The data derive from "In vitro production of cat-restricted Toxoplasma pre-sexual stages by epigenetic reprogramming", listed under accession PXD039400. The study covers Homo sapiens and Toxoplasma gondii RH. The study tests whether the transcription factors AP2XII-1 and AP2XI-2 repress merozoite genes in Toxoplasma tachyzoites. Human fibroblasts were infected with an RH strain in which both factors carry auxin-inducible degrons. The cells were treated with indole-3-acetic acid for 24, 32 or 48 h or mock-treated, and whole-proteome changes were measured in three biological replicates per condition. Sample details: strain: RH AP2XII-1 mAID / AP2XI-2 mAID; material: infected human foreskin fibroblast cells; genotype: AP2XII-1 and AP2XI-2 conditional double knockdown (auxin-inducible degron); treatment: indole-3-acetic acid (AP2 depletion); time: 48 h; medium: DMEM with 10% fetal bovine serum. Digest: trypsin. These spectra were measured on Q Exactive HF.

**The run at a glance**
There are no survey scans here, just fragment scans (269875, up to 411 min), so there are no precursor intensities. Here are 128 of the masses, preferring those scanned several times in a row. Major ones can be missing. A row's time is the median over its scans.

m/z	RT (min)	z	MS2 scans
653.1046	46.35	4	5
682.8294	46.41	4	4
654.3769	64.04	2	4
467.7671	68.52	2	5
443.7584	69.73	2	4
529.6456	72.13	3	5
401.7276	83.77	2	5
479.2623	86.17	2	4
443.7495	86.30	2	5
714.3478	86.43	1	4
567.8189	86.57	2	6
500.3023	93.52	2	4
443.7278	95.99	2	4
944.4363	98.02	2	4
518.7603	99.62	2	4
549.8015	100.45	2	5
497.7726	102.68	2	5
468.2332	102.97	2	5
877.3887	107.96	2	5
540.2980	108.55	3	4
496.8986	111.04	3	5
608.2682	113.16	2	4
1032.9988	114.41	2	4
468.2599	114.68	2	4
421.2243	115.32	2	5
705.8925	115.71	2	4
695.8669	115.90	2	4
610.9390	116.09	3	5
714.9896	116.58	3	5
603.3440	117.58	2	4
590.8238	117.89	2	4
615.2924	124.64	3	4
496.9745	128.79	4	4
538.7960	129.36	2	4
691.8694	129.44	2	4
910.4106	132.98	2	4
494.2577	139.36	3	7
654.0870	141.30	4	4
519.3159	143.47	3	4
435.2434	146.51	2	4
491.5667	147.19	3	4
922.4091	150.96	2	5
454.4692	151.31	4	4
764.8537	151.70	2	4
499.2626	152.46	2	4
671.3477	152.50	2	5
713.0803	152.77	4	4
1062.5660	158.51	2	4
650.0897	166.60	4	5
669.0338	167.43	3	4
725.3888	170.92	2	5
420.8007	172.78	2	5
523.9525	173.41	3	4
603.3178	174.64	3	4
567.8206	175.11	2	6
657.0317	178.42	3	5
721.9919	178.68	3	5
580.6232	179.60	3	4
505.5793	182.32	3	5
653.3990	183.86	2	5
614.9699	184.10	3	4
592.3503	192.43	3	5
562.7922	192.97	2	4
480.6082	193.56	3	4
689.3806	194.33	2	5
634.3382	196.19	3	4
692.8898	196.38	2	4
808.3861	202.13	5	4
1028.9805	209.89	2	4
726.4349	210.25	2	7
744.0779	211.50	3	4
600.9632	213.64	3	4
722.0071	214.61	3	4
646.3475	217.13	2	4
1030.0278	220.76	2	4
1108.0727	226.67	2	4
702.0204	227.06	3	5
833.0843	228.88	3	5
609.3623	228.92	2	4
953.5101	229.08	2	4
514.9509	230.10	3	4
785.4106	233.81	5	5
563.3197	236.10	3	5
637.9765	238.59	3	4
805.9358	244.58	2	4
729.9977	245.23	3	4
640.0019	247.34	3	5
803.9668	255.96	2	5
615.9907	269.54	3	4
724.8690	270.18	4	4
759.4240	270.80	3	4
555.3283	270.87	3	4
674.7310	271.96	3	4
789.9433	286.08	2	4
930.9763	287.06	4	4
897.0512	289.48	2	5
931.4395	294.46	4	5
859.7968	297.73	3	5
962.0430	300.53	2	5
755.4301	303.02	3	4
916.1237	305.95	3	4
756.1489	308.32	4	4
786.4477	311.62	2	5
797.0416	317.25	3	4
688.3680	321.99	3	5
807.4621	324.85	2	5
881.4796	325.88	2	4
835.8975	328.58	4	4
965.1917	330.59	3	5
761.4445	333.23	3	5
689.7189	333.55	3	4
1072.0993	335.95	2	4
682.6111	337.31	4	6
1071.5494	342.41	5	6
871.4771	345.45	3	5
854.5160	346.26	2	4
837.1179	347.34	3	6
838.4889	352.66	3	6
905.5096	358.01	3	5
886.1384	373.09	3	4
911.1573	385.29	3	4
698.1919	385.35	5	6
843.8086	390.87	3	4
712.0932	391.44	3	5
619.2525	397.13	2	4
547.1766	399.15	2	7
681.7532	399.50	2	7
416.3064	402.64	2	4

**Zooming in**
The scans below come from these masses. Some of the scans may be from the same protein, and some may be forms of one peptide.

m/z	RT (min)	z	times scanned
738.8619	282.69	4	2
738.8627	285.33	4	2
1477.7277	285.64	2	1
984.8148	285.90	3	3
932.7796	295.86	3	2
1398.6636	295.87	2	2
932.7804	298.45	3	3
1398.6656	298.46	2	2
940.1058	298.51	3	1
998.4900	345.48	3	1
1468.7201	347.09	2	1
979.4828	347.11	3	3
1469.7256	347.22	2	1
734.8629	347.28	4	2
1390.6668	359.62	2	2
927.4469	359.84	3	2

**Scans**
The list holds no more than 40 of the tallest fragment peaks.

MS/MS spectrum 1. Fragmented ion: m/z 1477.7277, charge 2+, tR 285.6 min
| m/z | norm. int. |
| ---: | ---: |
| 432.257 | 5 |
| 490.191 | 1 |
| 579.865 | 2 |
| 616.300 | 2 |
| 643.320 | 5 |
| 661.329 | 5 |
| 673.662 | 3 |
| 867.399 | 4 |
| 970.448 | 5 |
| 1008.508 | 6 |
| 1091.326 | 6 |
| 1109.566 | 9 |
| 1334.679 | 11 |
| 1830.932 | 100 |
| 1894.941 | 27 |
Match: FLGQGSAYYAPAASAVAM[+15.9949]ATSFLNDEKR via the M+2 peak
Reliability: tentative, 55%
Other possibilities: none in contention
Protein: L-lactate dehydrogenase (BN1205_023290, A0A0F7UY31, Toxoplasma gondii), if the peptide is right
Interpreted peaks:
432.257	y3
1008.508	y8
1109.566	y9
1894.941	y18
661.329	b7
1334.679	y12-CH4SO
1830.932	y18-CH4SO
643.320	b7-H2O
970.448	b9-NH3

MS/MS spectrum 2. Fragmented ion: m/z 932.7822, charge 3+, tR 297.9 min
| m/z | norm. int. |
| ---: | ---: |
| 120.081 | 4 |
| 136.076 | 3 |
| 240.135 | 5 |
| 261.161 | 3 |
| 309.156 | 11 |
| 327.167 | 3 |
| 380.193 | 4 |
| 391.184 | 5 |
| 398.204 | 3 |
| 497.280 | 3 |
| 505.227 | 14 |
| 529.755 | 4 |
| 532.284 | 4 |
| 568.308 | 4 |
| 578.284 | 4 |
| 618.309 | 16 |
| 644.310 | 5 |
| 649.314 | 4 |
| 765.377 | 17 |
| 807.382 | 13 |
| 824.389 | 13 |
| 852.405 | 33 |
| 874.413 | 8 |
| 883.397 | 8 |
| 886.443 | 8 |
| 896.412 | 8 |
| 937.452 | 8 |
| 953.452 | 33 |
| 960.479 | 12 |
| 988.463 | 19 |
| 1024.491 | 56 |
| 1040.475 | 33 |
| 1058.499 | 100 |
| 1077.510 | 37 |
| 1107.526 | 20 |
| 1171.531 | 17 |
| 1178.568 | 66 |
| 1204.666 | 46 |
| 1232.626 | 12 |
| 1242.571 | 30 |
Match: FLGQGSAYYAPAASAVAM[+15.9949]ATSFLNDEK
Reliability: fairly confident, 90%
Other possibilities: none in contention
Protein: L-lactate dehydrogenase (BN1205_023290, A0A0F7UY31, Toxoplasma gondii)
Interpreted peaks:
391.184	y3
505.227	y4
618.309	y5
765.377	y6
852.405	y7
953.452	y8
1024.491	y9
1171.531	y10
1242.571	y11
261.161	b2
824.389	b8
1058.499	b10
1107.526	y10-CH4SO
1178.568	y11-CH4SO
644.310	b7-NH3
807.382	b8-NH3
1040.475	b10-H2O
240.135	int APA
327.167	int PAAS
398.204	int PAASA
120.081	imm. F
136.076	imm. Y

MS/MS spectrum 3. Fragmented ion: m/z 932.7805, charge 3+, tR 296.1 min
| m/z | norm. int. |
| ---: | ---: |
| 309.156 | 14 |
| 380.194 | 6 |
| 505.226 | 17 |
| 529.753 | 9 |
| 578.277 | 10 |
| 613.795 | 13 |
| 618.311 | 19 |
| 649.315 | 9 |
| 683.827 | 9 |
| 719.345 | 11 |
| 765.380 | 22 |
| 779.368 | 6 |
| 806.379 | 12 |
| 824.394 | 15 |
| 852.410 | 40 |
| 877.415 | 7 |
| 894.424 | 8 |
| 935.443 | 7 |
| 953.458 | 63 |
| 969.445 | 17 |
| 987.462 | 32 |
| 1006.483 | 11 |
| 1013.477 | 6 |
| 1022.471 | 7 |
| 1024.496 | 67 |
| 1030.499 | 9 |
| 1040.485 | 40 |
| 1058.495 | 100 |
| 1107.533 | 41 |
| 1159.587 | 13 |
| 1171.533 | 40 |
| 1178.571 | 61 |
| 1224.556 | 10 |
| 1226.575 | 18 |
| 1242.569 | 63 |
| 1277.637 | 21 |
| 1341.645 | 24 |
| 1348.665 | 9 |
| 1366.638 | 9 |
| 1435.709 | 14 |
Same precursor as scan 2, but 2 min earlier. Shared peaks include that scan's y4, y5, y6, y7, y8, y9, y10 and y11.
Match: FLGQGSAYYAPAASAVAM[+15.9949]ATSFLNDEK
Reliability: confident, 99%
Other possibilities: none in contention
Protein: L-lactate dehydrogenase (BN1205_023290, A0A0F7UY31, Toxoplasma gondii)
Interpreted peaks:
505.226	y4
618.311	y5
765.380	y6
852.410	y7
953.458	y8
1024.496	y9
1171.533	y10
1242.569	y11
1341.645	y12
824.394	b8
987.462	b9
1058.495	b10
1226.575	b12
935.443	y8-H2O
1006.483	y9-H2O
1107.533	y10-CH4SO
1178.571	y11-CH4SO
1224.556	y11-H2O
1277.637	y12-CH4SO
1435.709	y14-CH4SO
806.379	b8-H2O
969.445	b9-H2O
1040.485	b10-H2O
1366.638	b14-H2O
1030.499	a10

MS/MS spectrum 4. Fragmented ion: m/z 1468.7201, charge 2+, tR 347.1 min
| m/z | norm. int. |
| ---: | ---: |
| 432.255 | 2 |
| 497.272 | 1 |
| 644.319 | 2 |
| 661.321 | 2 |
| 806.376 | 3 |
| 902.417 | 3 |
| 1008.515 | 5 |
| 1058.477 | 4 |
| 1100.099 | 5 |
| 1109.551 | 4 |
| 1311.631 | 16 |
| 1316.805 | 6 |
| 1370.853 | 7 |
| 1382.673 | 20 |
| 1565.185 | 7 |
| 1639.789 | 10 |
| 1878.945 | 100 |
Against scan 2, this peptide measures about 140.10 Da heavier. Shared peaks include that scan's b10. Moved by the same mass: scan 2's y10 to 1311.631 (y11 here), y11 to 1382.673 (y12 here).
Match: FLGQGSAYYAPAASAVAMATSFLNDEKR
Reliability: fairly confident, 90%
Other possibilities: none in contention
Protein: L-lactate dehydrogenase (BN1205_023290, A0A0F7UY31, Toxoplasma gondii)
Interpreted peaks:
432.255	y3
1008.515	y8
1109.551	y9
1311.631	y11
1382.673	y12
1639.789	y15
1878.945	y18
661.321	b7
1058.477	b10
806.376	b8-H2O
497.272	int PAASAV

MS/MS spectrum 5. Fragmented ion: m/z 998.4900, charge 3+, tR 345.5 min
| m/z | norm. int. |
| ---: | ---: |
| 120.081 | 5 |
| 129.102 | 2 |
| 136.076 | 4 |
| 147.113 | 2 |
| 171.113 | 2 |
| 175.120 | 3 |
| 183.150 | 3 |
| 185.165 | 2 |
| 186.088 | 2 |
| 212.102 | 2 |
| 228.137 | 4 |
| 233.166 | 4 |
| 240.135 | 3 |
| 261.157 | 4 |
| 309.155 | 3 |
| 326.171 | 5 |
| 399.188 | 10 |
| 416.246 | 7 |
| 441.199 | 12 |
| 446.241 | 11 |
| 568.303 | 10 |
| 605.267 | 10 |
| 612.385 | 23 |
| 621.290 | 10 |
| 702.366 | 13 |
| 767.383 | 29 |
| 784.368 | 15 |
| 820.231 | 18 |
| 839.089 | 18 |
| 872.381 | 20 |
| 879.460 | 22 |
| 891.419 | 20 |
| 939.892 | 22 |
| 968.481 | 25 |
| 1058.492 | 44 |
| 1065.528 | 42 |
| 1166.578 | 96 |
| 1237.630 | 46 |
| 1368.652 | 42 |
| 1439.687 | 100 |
Match: FLGQGSAYYAPAASAVAMATSFLNDEK[+57.0215]R
Reliability: doubtful, 35%
Other possibilities: none in contention
Protein: L-lactate dehydrogenase (BN1205_023290, A0A0F7UY31, Toxoplasma gondii), if the peptide is right
Interpreted peaks:
175.120	y1
1065.528	y8
1166.578	y9
1237.630	y10
1368.652	y11
1439.687	y12
968.481	y18^2+
261.157	b2
446.241	b4
1058.492	b10
233.166	a2
171.113	int LG
186.088	int GQ
240.135	int APA
120.081	imm. F
136.076	imm. Y

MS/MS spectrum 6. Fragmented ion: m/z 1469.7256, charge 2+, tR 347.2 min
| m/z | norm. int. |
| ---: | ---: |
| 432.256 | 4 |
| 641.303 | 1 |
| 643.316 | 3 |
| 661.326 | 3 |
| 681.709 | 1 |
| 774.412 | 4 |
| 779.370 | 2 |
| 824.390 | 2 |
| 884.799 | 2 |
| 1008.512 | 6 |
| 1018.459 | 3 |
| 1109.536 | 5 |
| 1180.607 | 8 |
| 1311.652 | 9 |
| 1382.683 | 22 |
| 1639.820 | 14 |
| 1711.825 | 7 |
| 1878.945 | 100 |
Match: FLGQGSAYYAPAASAVAMATSFLNDEKR via the M+2 peak
Reliability: fairly confident, 90%
Other possibilities: none in contention
Protein: L-lactate dehydrogenase (BN1205_023290, A0A0F7UY31, Toxoplasma gondii)
Interpreted peaks:
432.256	y3
774.412	y6
1008.512	y8
1109.536	y9
1180.607	y10
1311.652	y11
1382.683	y12
1639.820	y15
1878.945	y18
661.326	b7
824.390	b8
643.316	b7-H2O

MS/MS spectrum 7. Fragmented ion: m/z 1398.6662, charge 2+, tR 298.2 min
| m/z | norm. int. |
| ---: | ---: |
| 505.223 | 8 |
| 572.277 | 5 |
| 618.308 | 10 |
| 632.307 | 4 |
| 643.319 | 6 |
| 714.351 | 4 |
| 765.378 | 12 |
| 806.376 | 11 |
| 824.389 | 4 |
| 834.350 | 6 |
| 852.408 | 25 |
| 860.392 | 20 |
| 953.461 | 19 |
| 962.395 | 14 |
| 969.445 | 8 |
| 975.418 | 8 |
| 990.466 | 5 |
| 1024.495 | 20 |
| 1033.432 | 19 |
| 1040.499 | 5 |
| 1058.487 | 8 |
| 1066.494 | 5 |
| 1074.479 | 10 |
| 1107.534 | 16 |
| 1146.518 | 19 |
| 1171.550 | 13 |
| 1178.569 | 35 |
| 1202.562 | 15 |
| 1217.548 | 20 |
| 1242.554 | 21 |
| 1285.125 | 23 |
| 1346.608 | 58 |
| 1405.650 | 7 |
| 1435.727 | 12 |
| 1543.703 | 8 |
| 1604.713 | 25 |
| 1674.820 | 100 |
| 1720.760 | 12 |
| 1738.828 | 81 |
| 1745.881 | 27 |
Same neutral mass as scan 3, at another charge, but 2 min later. Recurring here: scan 3's b10, y4, y5, y6, y7, y8, y9 and y11.
Match: FLGQGSAYYAPAASAVAM[+15.9949]ATSFLNDEK
Reliability: fairly confident, 90%
Other possibilities: none in contention
Protein: L-lactate dehydrogenase (BN1205_023290, A0A0F7UY31, Toxoplasma gondii)
Interpreted peaks:
505.223	y4
618.308	y5
765.378	y6
852.408	y7
953.461	y8
1024.495	y9
1242.554	y11
1738.828	y17
824.389	b8
1058.487	b10
1107.534	y10-CH4SO
1178.569	y11-CH4SO
1674.820	y17-CH4SO
572.277	b6-H2O
643.319	b7-H2O
806.376	b8-H2O
969.445	b9-H2O

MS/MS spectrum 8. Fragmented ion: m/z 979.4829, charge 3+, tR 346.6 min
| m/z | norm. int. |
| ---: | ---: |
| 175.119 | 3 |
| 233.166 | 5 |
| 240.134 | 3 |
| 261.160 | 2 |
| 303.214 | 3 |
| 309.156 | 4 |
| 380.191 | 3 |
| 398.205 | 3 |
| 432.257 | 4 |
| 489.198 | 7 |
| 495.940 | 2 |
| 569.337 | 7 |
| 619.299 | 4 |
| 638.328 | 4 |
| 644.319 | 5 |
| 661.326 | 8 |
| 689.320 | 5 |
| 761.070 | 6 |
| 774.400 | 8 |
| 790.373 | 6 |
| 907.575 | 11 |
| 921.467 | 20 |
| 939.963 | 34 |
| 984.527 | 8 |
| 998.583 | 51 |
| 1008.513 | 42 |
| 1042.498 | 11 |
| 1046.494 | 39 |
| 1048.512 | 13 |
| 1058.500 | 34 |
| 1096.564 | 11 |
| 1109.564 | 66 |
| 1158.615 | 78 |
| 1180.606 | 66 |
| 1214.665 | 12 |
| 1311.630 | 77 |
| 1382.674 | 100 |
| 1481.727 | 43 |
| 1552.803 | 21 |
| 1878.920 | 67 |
Same neutral mass as scan 4, at another charge and at about the same time. The peaks in common include that scan's b7, b10, y3, y8, y9, y11, y12 and y18.
Match: FLGQGSAYYAPAASAVAMATSFLNDEKR
Reliability: confident, 99%
Other possibilities: none in contention
Protein: L-lactate dehydrogenase (BN1205_023290, A0A0F7UY31, Toxoplasma gondii)
Interpreted peaks:
175.119	y1
303.214	y2
432.257	y3
774.400	y6
921.467	y7
1008.513	y8
1109.564	y9
1180.606	y10
1311.630	y11
1382.674	y12
1481.727	y13
1552.803	y14
1878.920	y18
939.963	y18^2+
261.160	b2
661.326	b7
1058.500	b10
1048.512	y20-NH3^2+
233.166	a2
240.134	int APA
398.205	int PAASA

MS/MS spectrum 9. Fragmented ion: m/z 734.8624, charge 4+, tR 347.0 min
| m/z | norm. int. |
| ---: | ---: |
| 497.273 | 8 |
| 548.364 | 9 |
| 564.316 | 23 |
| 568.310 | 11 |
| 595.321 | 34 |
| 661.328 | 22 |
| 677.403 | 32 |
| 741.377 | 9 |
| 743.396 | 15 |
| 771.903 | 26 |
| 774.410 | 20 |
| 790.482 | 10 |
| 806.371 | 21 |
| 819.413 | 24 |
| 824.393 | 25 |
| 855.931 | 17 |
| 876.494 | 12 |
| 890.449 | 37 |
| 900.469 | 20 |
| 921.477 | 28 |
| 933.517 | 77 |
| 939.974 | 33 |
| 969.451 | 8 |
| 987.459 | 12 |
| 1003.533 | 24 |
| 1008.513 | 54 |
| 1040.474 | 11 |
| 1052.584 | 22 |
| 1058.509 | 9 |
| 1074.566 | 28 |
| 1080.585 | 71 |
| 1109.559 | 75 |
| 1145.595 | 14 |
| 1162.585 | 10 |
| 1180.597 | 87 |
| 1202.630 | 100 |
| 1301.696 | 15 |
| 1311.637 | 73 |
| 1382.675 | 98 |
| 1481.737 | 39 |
Same neutral mass as scan 4, at another charge and at about the same time. The peaks in common include that scan's b7, y8, y9, y11 and y12.
Match: FLGQGSAYYAPAASAVAMATSFLNDEKR
Reliability: fairly confident, 90%
Other possibilities: none in contention
Protein: L-lactate dehydrogenase (BN1205_023290, A0A0F7UY31, Toxoplasma gondii)
Interpreted peaks:
774.410	y6
921.477	y7
1008.513	y8
1109.559	y9
1180.597	y10
1311.637	y11
1382.675	y12
1481.737	y13
741.377	y13^2+
855.931	y16^2+
939.974	y18^2+
661.328	b7
824.393	b8
987.459	b9
1162.585	y10-H2O
969.451	b9-H2O
1040.474	b10-H2O
497.273	int PAASAV
Probable co-eluting peptide: LAHLIQEAGFPPGVVNILSGLGPSVGAALASHPHVDK (5+, m/z 734.61): y5 595.321, y7 819.413, b8 876.494, y8 890.449, b9 933.517, y9 1003.533, y10 1074.566, b10 1080.585, y12 1202.630, y13 1301.696

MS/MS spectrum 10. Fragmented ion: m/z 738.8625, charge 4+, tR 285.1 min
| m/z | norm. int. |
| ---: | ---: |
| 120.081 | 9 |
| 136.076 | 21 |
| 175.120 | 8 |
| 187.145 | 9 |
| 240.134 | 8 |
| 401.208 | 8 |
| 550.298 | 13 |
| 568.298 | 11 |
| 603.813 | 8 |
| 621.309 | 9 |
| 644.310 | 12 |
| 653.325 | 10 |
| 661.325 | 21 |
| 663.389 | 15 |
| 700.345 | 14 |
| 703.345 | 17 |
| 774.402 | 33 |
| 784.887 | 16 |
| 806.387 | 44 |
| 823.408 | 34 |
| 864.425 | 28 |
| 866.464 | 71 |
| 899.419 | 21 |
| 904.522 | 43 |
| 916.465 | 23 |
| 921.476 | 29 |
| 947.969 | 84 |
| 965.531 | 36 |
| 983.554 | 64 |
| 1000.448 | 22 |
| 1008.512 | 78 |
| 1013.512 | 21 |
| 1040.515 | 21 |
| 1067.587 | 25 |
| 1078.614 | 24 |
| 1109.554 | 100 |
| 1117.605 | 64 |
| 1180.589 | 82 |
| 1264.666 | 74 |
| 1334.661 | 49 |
Relative to scan 8, this peptide measures about 15.99 Da heavier. The peaks in common include that scan's b7, y1, y6, y7, y8, y9 and y10. Moved by the same mass, divided by the ion's charge: scan 8's y18^2+ to 947.969.
Match: FLGQGSAYYAPAASAVAM[+15.9949]ATSFLNDEKR
Reliability: fairly confident, 90%
Other possibilities: none in contention
Protein: L-lactate dehydrogenase (BN1205_023290, A0A0F7UY31, Toxoplasma gondii)
Interpreted peaks:
175.120	y1
774.402	y6
921.476	y7
1008.512	y8
1109.554	y9
1180.589	y10
784.887	y14^2+
947.969	y18^2+
661.325	b7
1334.661	y12-CH4SO
644.310	b7-NH3
806.387	b8-H2O
240.134	int APA
120.081	imm. F
136.076	imm. Y

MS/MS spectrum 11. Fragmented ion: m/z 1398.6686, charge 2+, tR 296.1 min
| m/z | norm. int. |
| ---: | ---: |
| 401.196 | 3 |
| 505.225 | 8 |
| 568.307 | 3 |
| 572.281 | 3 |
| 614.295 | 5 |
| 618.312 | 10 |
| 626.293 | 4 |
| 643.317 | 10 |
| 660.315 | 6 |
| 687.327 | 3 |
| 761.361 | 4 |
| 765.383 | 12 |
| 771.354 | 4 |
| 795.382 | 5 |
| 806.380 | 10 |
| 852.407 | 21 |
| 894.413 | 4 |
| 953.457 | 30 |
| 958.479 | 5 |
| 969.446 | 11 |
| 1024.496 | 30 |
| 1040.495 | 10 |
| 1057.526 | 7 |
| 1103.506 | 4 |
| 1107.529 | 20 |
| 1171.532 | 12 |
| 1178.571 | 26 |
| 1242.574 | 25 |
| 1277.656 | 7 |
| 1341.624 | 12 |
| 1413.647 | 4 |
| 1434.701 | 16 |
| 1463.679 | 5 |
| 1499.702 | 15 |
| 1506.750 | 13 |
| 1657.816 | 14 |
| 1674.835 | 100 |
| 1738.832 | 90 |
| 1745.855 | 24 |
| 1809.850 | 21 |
Same neutral mass as scan 2, in a different charge state, but 2 min earlier. Recurring here: that scan's y4, y5, y6, y7, y8, y9, y10 and y11.
Match: FLGQGSAYYAPAASAVAM[+15.9949]ATSFLNDEK
Reliability: fairly confident, 90%
Other possibilities: none in contention
Protein: L-lactate dehydrogenase (BN1205_023290, A0A0F7UY31, Toxoplasma gondii)
Interpreted peaks:
505.225	y4
618.312	y5
765.383	y6
852.407	y7
953.457	y8
1024.496	y9
1171.532	y10
1242.574	y11
1341.624	y12
1499.702	y14
1738.832	y17
1809.850	y18
1107.529	y10-CH4SO
1178.571	y11-CH4SO
1506.750	y15-CH4SO
1674.835	y17-CH4SO
572.281	b6-H2O
643.317	b7-H2O
806.380	b8-H2O
969.446	b9-H2O
1040.495	b10-H2O

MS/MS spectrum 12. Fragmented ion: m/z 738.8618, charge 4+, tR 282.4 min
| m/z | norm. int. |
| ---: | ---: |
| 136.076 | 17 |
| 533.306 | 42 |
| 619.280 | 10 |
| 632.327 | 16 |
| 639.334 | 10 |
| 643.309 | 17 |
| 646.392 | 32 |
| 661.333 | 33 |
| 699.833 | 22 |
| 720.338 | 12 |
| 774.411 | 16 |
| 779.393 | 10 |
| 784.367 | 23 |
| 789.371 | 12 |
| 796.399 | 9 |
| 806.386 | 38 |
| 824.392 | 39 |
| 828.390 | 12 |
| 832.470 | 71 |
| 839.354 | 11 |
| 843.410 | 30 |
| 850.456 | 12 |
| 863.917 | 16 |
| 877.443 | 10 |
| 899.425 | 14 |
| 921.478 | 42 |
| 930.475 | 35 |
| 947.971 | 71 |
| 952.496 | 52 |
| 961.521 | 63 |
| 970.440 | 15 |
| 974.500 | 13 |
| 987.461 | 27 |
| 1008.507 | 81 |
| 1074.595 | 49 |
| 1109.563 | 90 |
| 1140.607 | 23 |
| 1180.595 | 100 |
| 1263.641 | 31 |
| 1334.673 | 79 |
The same precursor as scan 10, but 3 min earlier. Recurring here: that scan's b7, y6, y7, y8, y9, y10 and y18^2+.
Match: FLGQGSAYYAPAASAVAM[+15.9949]ATSFLNDEKR
Reliability: fairly confident, 90%
Other possibilities: none in contention
Protein: L-lactate dehydrogenase (BN1205_023290, A0A0F7UY31, Toxoplasma gondii)
Interpreted peaks:
774.411	y6
921.478	y7
1008.507	y8
1109.563	y9
1180.595	y10
699.833	y12^2+
863.917	y16^2+
947.971	y18^2+
632.327	y18^3+
661.333	b7
824.392	b8
987.461	b9
1263.641	y11-CH4SO
1334.673	y12-CH4SO
974.500	y19-H2O^2+
643.309	b7-H2O
806.386	b8-H2O
970.440	b9-NH3
796.399	a8
136.076	imm. Y

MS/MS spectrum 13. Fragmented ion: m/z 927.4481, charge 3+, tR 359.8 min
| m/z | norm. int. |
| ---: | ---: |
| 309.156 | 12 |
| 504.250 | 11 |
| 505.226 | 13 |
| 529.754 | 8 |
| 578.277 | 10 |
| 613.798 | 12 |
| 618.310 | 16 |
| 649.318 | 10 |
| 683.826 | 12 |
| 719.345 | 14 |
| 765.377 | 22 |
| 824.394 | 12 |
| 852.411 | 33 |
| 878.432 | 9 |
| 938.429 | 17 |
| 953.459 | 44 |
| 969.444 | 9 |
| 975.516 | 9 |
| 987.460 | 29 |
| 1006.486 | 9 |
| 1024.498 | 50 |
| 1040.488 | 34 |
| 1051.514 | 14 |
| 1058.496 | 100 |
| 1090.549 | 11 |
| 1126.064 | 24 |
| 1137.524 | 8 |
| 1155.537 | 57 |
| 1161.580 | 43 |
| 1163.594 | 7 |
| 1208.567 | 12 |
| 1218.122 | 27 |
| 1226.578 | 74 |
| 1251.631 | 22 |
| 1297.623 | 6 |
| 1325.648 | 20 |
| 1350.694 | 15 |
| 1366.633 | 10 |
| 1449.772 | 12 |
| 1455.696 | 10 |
Relative to scan 7, this peptide measures about 16.00 Da lighter. Recurring here: scan 7's b8, b10, y4, y5, y6, y7, y8 and y9.
Match: FLGQGSAYYAPAASAVAMATSFLNDEK
Reliability: confident, 99%
Other possibilities: none in contention
Protein: L-lactate dehydrogenase (BN1205_023290, A0A0F7UY31, Toxoplasma gondii)
Interpreted peaks:
505.226	y4
618.310	y5
765.377	y6
852.411	y7
953.459	y8
1024.498	y9
578.277	y10^2+
613.798	y11^2+
1325.648	y12
824.394	b8
987.460	b9
1058.496	b10
1155.537	b11
1226.578	b12
1297.623	b13
1455.696	b15
1006.486	y9-H2O
969.444	b9-H2O
1040.488	b10-H2O
1208.567	b12-H2O
1366.633	b14-H2O

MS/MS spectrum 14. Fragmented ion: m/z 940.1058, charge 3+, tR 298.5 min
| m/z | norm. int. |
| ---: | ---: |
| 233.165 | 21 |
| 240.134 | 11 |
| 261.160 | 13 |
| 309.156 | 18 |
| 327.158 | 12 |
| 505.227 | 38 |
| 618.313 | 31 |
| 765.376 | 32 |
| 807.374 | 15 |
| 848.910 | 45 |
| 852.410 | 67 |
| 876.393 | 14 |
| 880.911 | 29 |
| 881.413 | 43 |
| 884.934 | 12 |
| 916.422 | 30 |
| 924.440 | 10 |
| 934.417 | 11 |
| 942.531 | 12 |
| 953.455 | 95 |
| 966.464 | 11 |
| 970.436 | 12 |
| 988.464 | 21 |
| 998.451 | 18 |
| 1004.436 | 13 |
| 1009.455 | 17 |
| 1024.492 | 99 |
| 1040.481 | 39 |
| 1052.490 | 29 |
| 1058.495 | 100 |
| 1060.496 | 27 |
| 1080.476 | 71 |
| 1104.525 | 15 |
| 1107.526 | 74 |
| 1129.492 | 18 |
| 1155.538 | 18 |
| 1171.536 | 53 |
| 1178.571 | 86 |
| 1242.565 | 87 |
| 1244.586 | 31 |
Match: not identified

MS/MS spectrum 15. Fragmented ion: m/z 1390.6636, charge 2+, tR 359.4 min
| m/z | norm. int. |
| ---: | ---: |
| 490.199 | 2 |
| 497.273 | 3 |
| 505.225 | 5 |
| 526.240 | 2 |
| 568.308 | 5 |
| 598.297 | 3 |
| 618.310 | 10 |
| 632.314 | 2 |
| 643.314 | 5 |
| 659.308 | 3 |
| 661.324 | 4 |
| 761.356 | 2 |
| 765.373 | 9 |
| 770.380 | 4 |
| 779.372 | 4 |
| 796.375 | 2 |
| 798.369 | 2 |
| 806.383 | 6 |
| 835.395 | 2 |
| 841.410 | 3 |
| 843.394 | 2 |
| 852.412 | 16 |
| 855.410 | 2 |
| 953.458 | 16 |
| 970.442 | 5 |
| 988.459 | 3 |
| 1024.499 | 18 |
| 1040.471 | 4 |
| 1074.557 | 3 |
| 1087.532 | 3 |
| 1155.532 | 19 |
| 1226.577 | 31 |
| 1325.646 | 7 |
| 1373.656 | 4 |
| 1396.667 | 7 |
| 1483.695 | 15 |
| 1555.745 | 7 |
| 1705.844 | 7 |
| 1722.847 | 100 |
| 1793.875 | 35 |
Same neutral mass as scan 13, in a different charge state and at about the same time. The peaks in common include scan 13's b12, y4, y5, y6, y7, y8, y9 and y12.
Match: FLGQGSAYYAPAASAVAMATSFLNDEK
Reliability: confident, 99%
Other possibilities: none in contention
Protein: L-lactate dehydrogenase (BN1205_023290, A0A0F7UY31, Toxoplasma gondii)
Interpreted peaks:
505.225	y4
618.310	y5
765.373	y6
852.412	y7
953.458	y8
1024.499	y9
1325.646	y12
1396.667	y13
1483.695	y14
1722.847	y17
1793.875	y18
661.324	b7
1155.532	b11
1226.577	b12
835.395	y7-NH3
1705.844	y17-NH3
643.314	b7-H2O
806.383	b8-H2O
970.442	b9-NH3
1040.471	b10-H2O
497.273	int PAASAV

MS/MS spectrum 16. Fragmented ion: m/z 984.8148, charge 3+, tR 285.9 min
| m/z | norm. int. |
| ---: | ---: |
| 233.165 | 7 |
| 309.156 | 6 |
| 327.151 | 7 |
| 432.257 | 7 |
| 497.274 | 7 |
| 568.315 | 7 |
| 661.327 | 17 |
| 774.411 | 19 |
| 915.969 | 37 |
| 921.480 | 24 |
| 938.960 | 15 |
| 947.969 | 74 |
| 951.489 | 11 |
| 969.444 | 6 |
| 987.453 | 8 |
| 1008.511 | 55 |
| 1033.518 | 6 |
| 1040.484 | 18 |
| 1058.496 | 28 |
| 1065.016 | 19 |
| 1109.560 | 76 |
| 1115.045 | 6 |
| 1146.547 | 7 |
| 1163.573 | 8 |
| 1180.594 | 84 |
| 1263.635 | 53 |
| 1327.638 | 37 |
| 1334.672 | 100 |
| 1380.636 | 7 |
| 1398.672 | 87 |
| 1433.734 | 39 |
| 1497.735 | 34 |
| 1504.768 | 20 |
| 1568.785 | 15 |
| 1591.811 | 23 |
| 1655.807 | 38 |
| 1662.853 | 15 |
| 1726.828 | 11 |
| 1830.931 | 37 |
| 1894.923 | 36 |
The same neutral mass as scan 10, in a different charge state. Shared peaks include that scan's b7, y6, y7, y8, y9, y10 and y18^2+.
Match: FLGQGSAYYAPAASAVAM[+15.9949]ATSFLNDEKR
Reliability: confident, 99%
Other possibilities: none in contention
Protein: L-lactate dehydrogenase (BN1205_023290, A0A0F7UY31, Toxoplasma gondii)
Interpreted peaks:
432.257	y3
774.411	y6
921.480	y7
1008.511	y8
1109.560	y9
1180.594	y10
1327.638	y11
1398.672	y12
1497.735	y13
1568.785	y14
1655.807	y15
1726.828	y16
1894.923	y18
947.969	y18^2+
1065.016	y20^2+
1146.547	y21^2+
661.327	b7
987.453	b9
1058.496	b10
1163.573	y10-NH3
1263.635	y11-CH4SO
1334.672	y12-CH4SO
1433.734	y13-CH4SO
1504.768	y14-CH4SO
1591.811	y15-CH4SO
1662.853	y16-CH4SO
1830.931	y18-CH4SO
915.969	y18-CH4SO^2+
938.960	y18-H2O^2+
969.444	b9-H2O
1040.484	b10-H2O
233.165	a2
497.274	int PAASAV

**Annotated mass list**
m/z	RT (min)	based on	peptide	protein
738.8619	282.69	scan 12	FLGQGSAYYAPAASAVAM[+15.9949]ATSFLNDEKR	L-lactate dehydrogenase (A0A0F7UY31)
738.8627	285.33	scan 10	FLGQGSAYYAPAASAVAM[+15.9949]ATSFLNDEKR	L-lactate dehydrogenase (A0A0F7UY31)
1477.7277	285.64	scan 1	FLGQGSAYYAPAASAVAM[+15.9949]ATSFLNDEKR via the M+2 peak (uncertain)	L-lactate dehydrogenase (A0A0F7UY31), if the peptide is right
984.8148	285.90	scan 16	FLGQGSAYYAPAASAVAM[+15.9949]ATSFLNDEKR	L-lactate dehydrogenase (A0A0F7UY31)
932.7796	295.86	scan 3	FLGQGSAYYAPAASAVAM[+15.9949]ATSFLNDEK	L-lactate dehydrogenase (A0A0F7UY31)
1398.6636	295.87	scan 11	FLGQGSAYYAPAASAVAM[+15.9949]ATSFLNDEK	L-lactate dehydrogenase (A0A0F7UY31)
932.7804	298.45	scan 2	FLGQGSAYYAPAASAVAM[+15.9949]ATSFLNDEK	L-lactate dehydrogenase (A0A0F7UY31)
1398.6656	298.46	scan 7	FLGQGSAYYAPAASAVAM[+15.9949]ATSFLNDEK	L-lactate dehydrogenase (A0A0F7UY31)
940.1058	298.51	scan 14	unknown	-
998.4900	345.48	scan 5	FLGQGSAYYAPAASAVAMATSFLNDEK[+57.0215]R (only a guess)	L-lactate dehydrogenase (A0A0F7UY31), if the peptide is right
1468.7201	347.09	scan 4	FLGQGSAYYAPAASAVAMATSFLNDEKR	L-lactate dehydrogenase (A0A0F7UY31)
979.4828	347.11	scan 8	FLGQGSAYYAPAASAVAMATSFLNDEKR	L-lactate dehydrogenase (A0A0F7UY31)
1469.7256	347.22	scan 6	FLGQGSAYYAPAASAVAMATSFLNDEKR via the M+2 peak	L-lactate dehydrogenase (A0A0F7UY31)
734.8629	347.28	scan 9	FLGQGSAYYAPAASAVAMATSFLNDEKR	L-lactate dehydrogenase (A0A0F7UY31)
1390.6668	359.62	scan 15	FLGQGSAYYAPAASAVAMATSFLNDEK	L-lactate dehydrogenase (A0A0F7UY31)
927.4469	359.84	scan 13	FLGQGSAYYAPAASAVAMATSFLNDEK	L-lactate dehydrogenase (A0A0F7UY31)

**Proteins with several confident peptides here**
- Scans 2, 3, 4, 6, 7, 8, 9, 10, 11, 12, 13, 15 and 16: 2 peptides of L-lactate dehydrogenase (BN1205_023290, A0A0F7UY31, Toxoplasma gondii). These scans cover residues 237-264 of its 329 residues. Scans 1 and 5 may belong here too.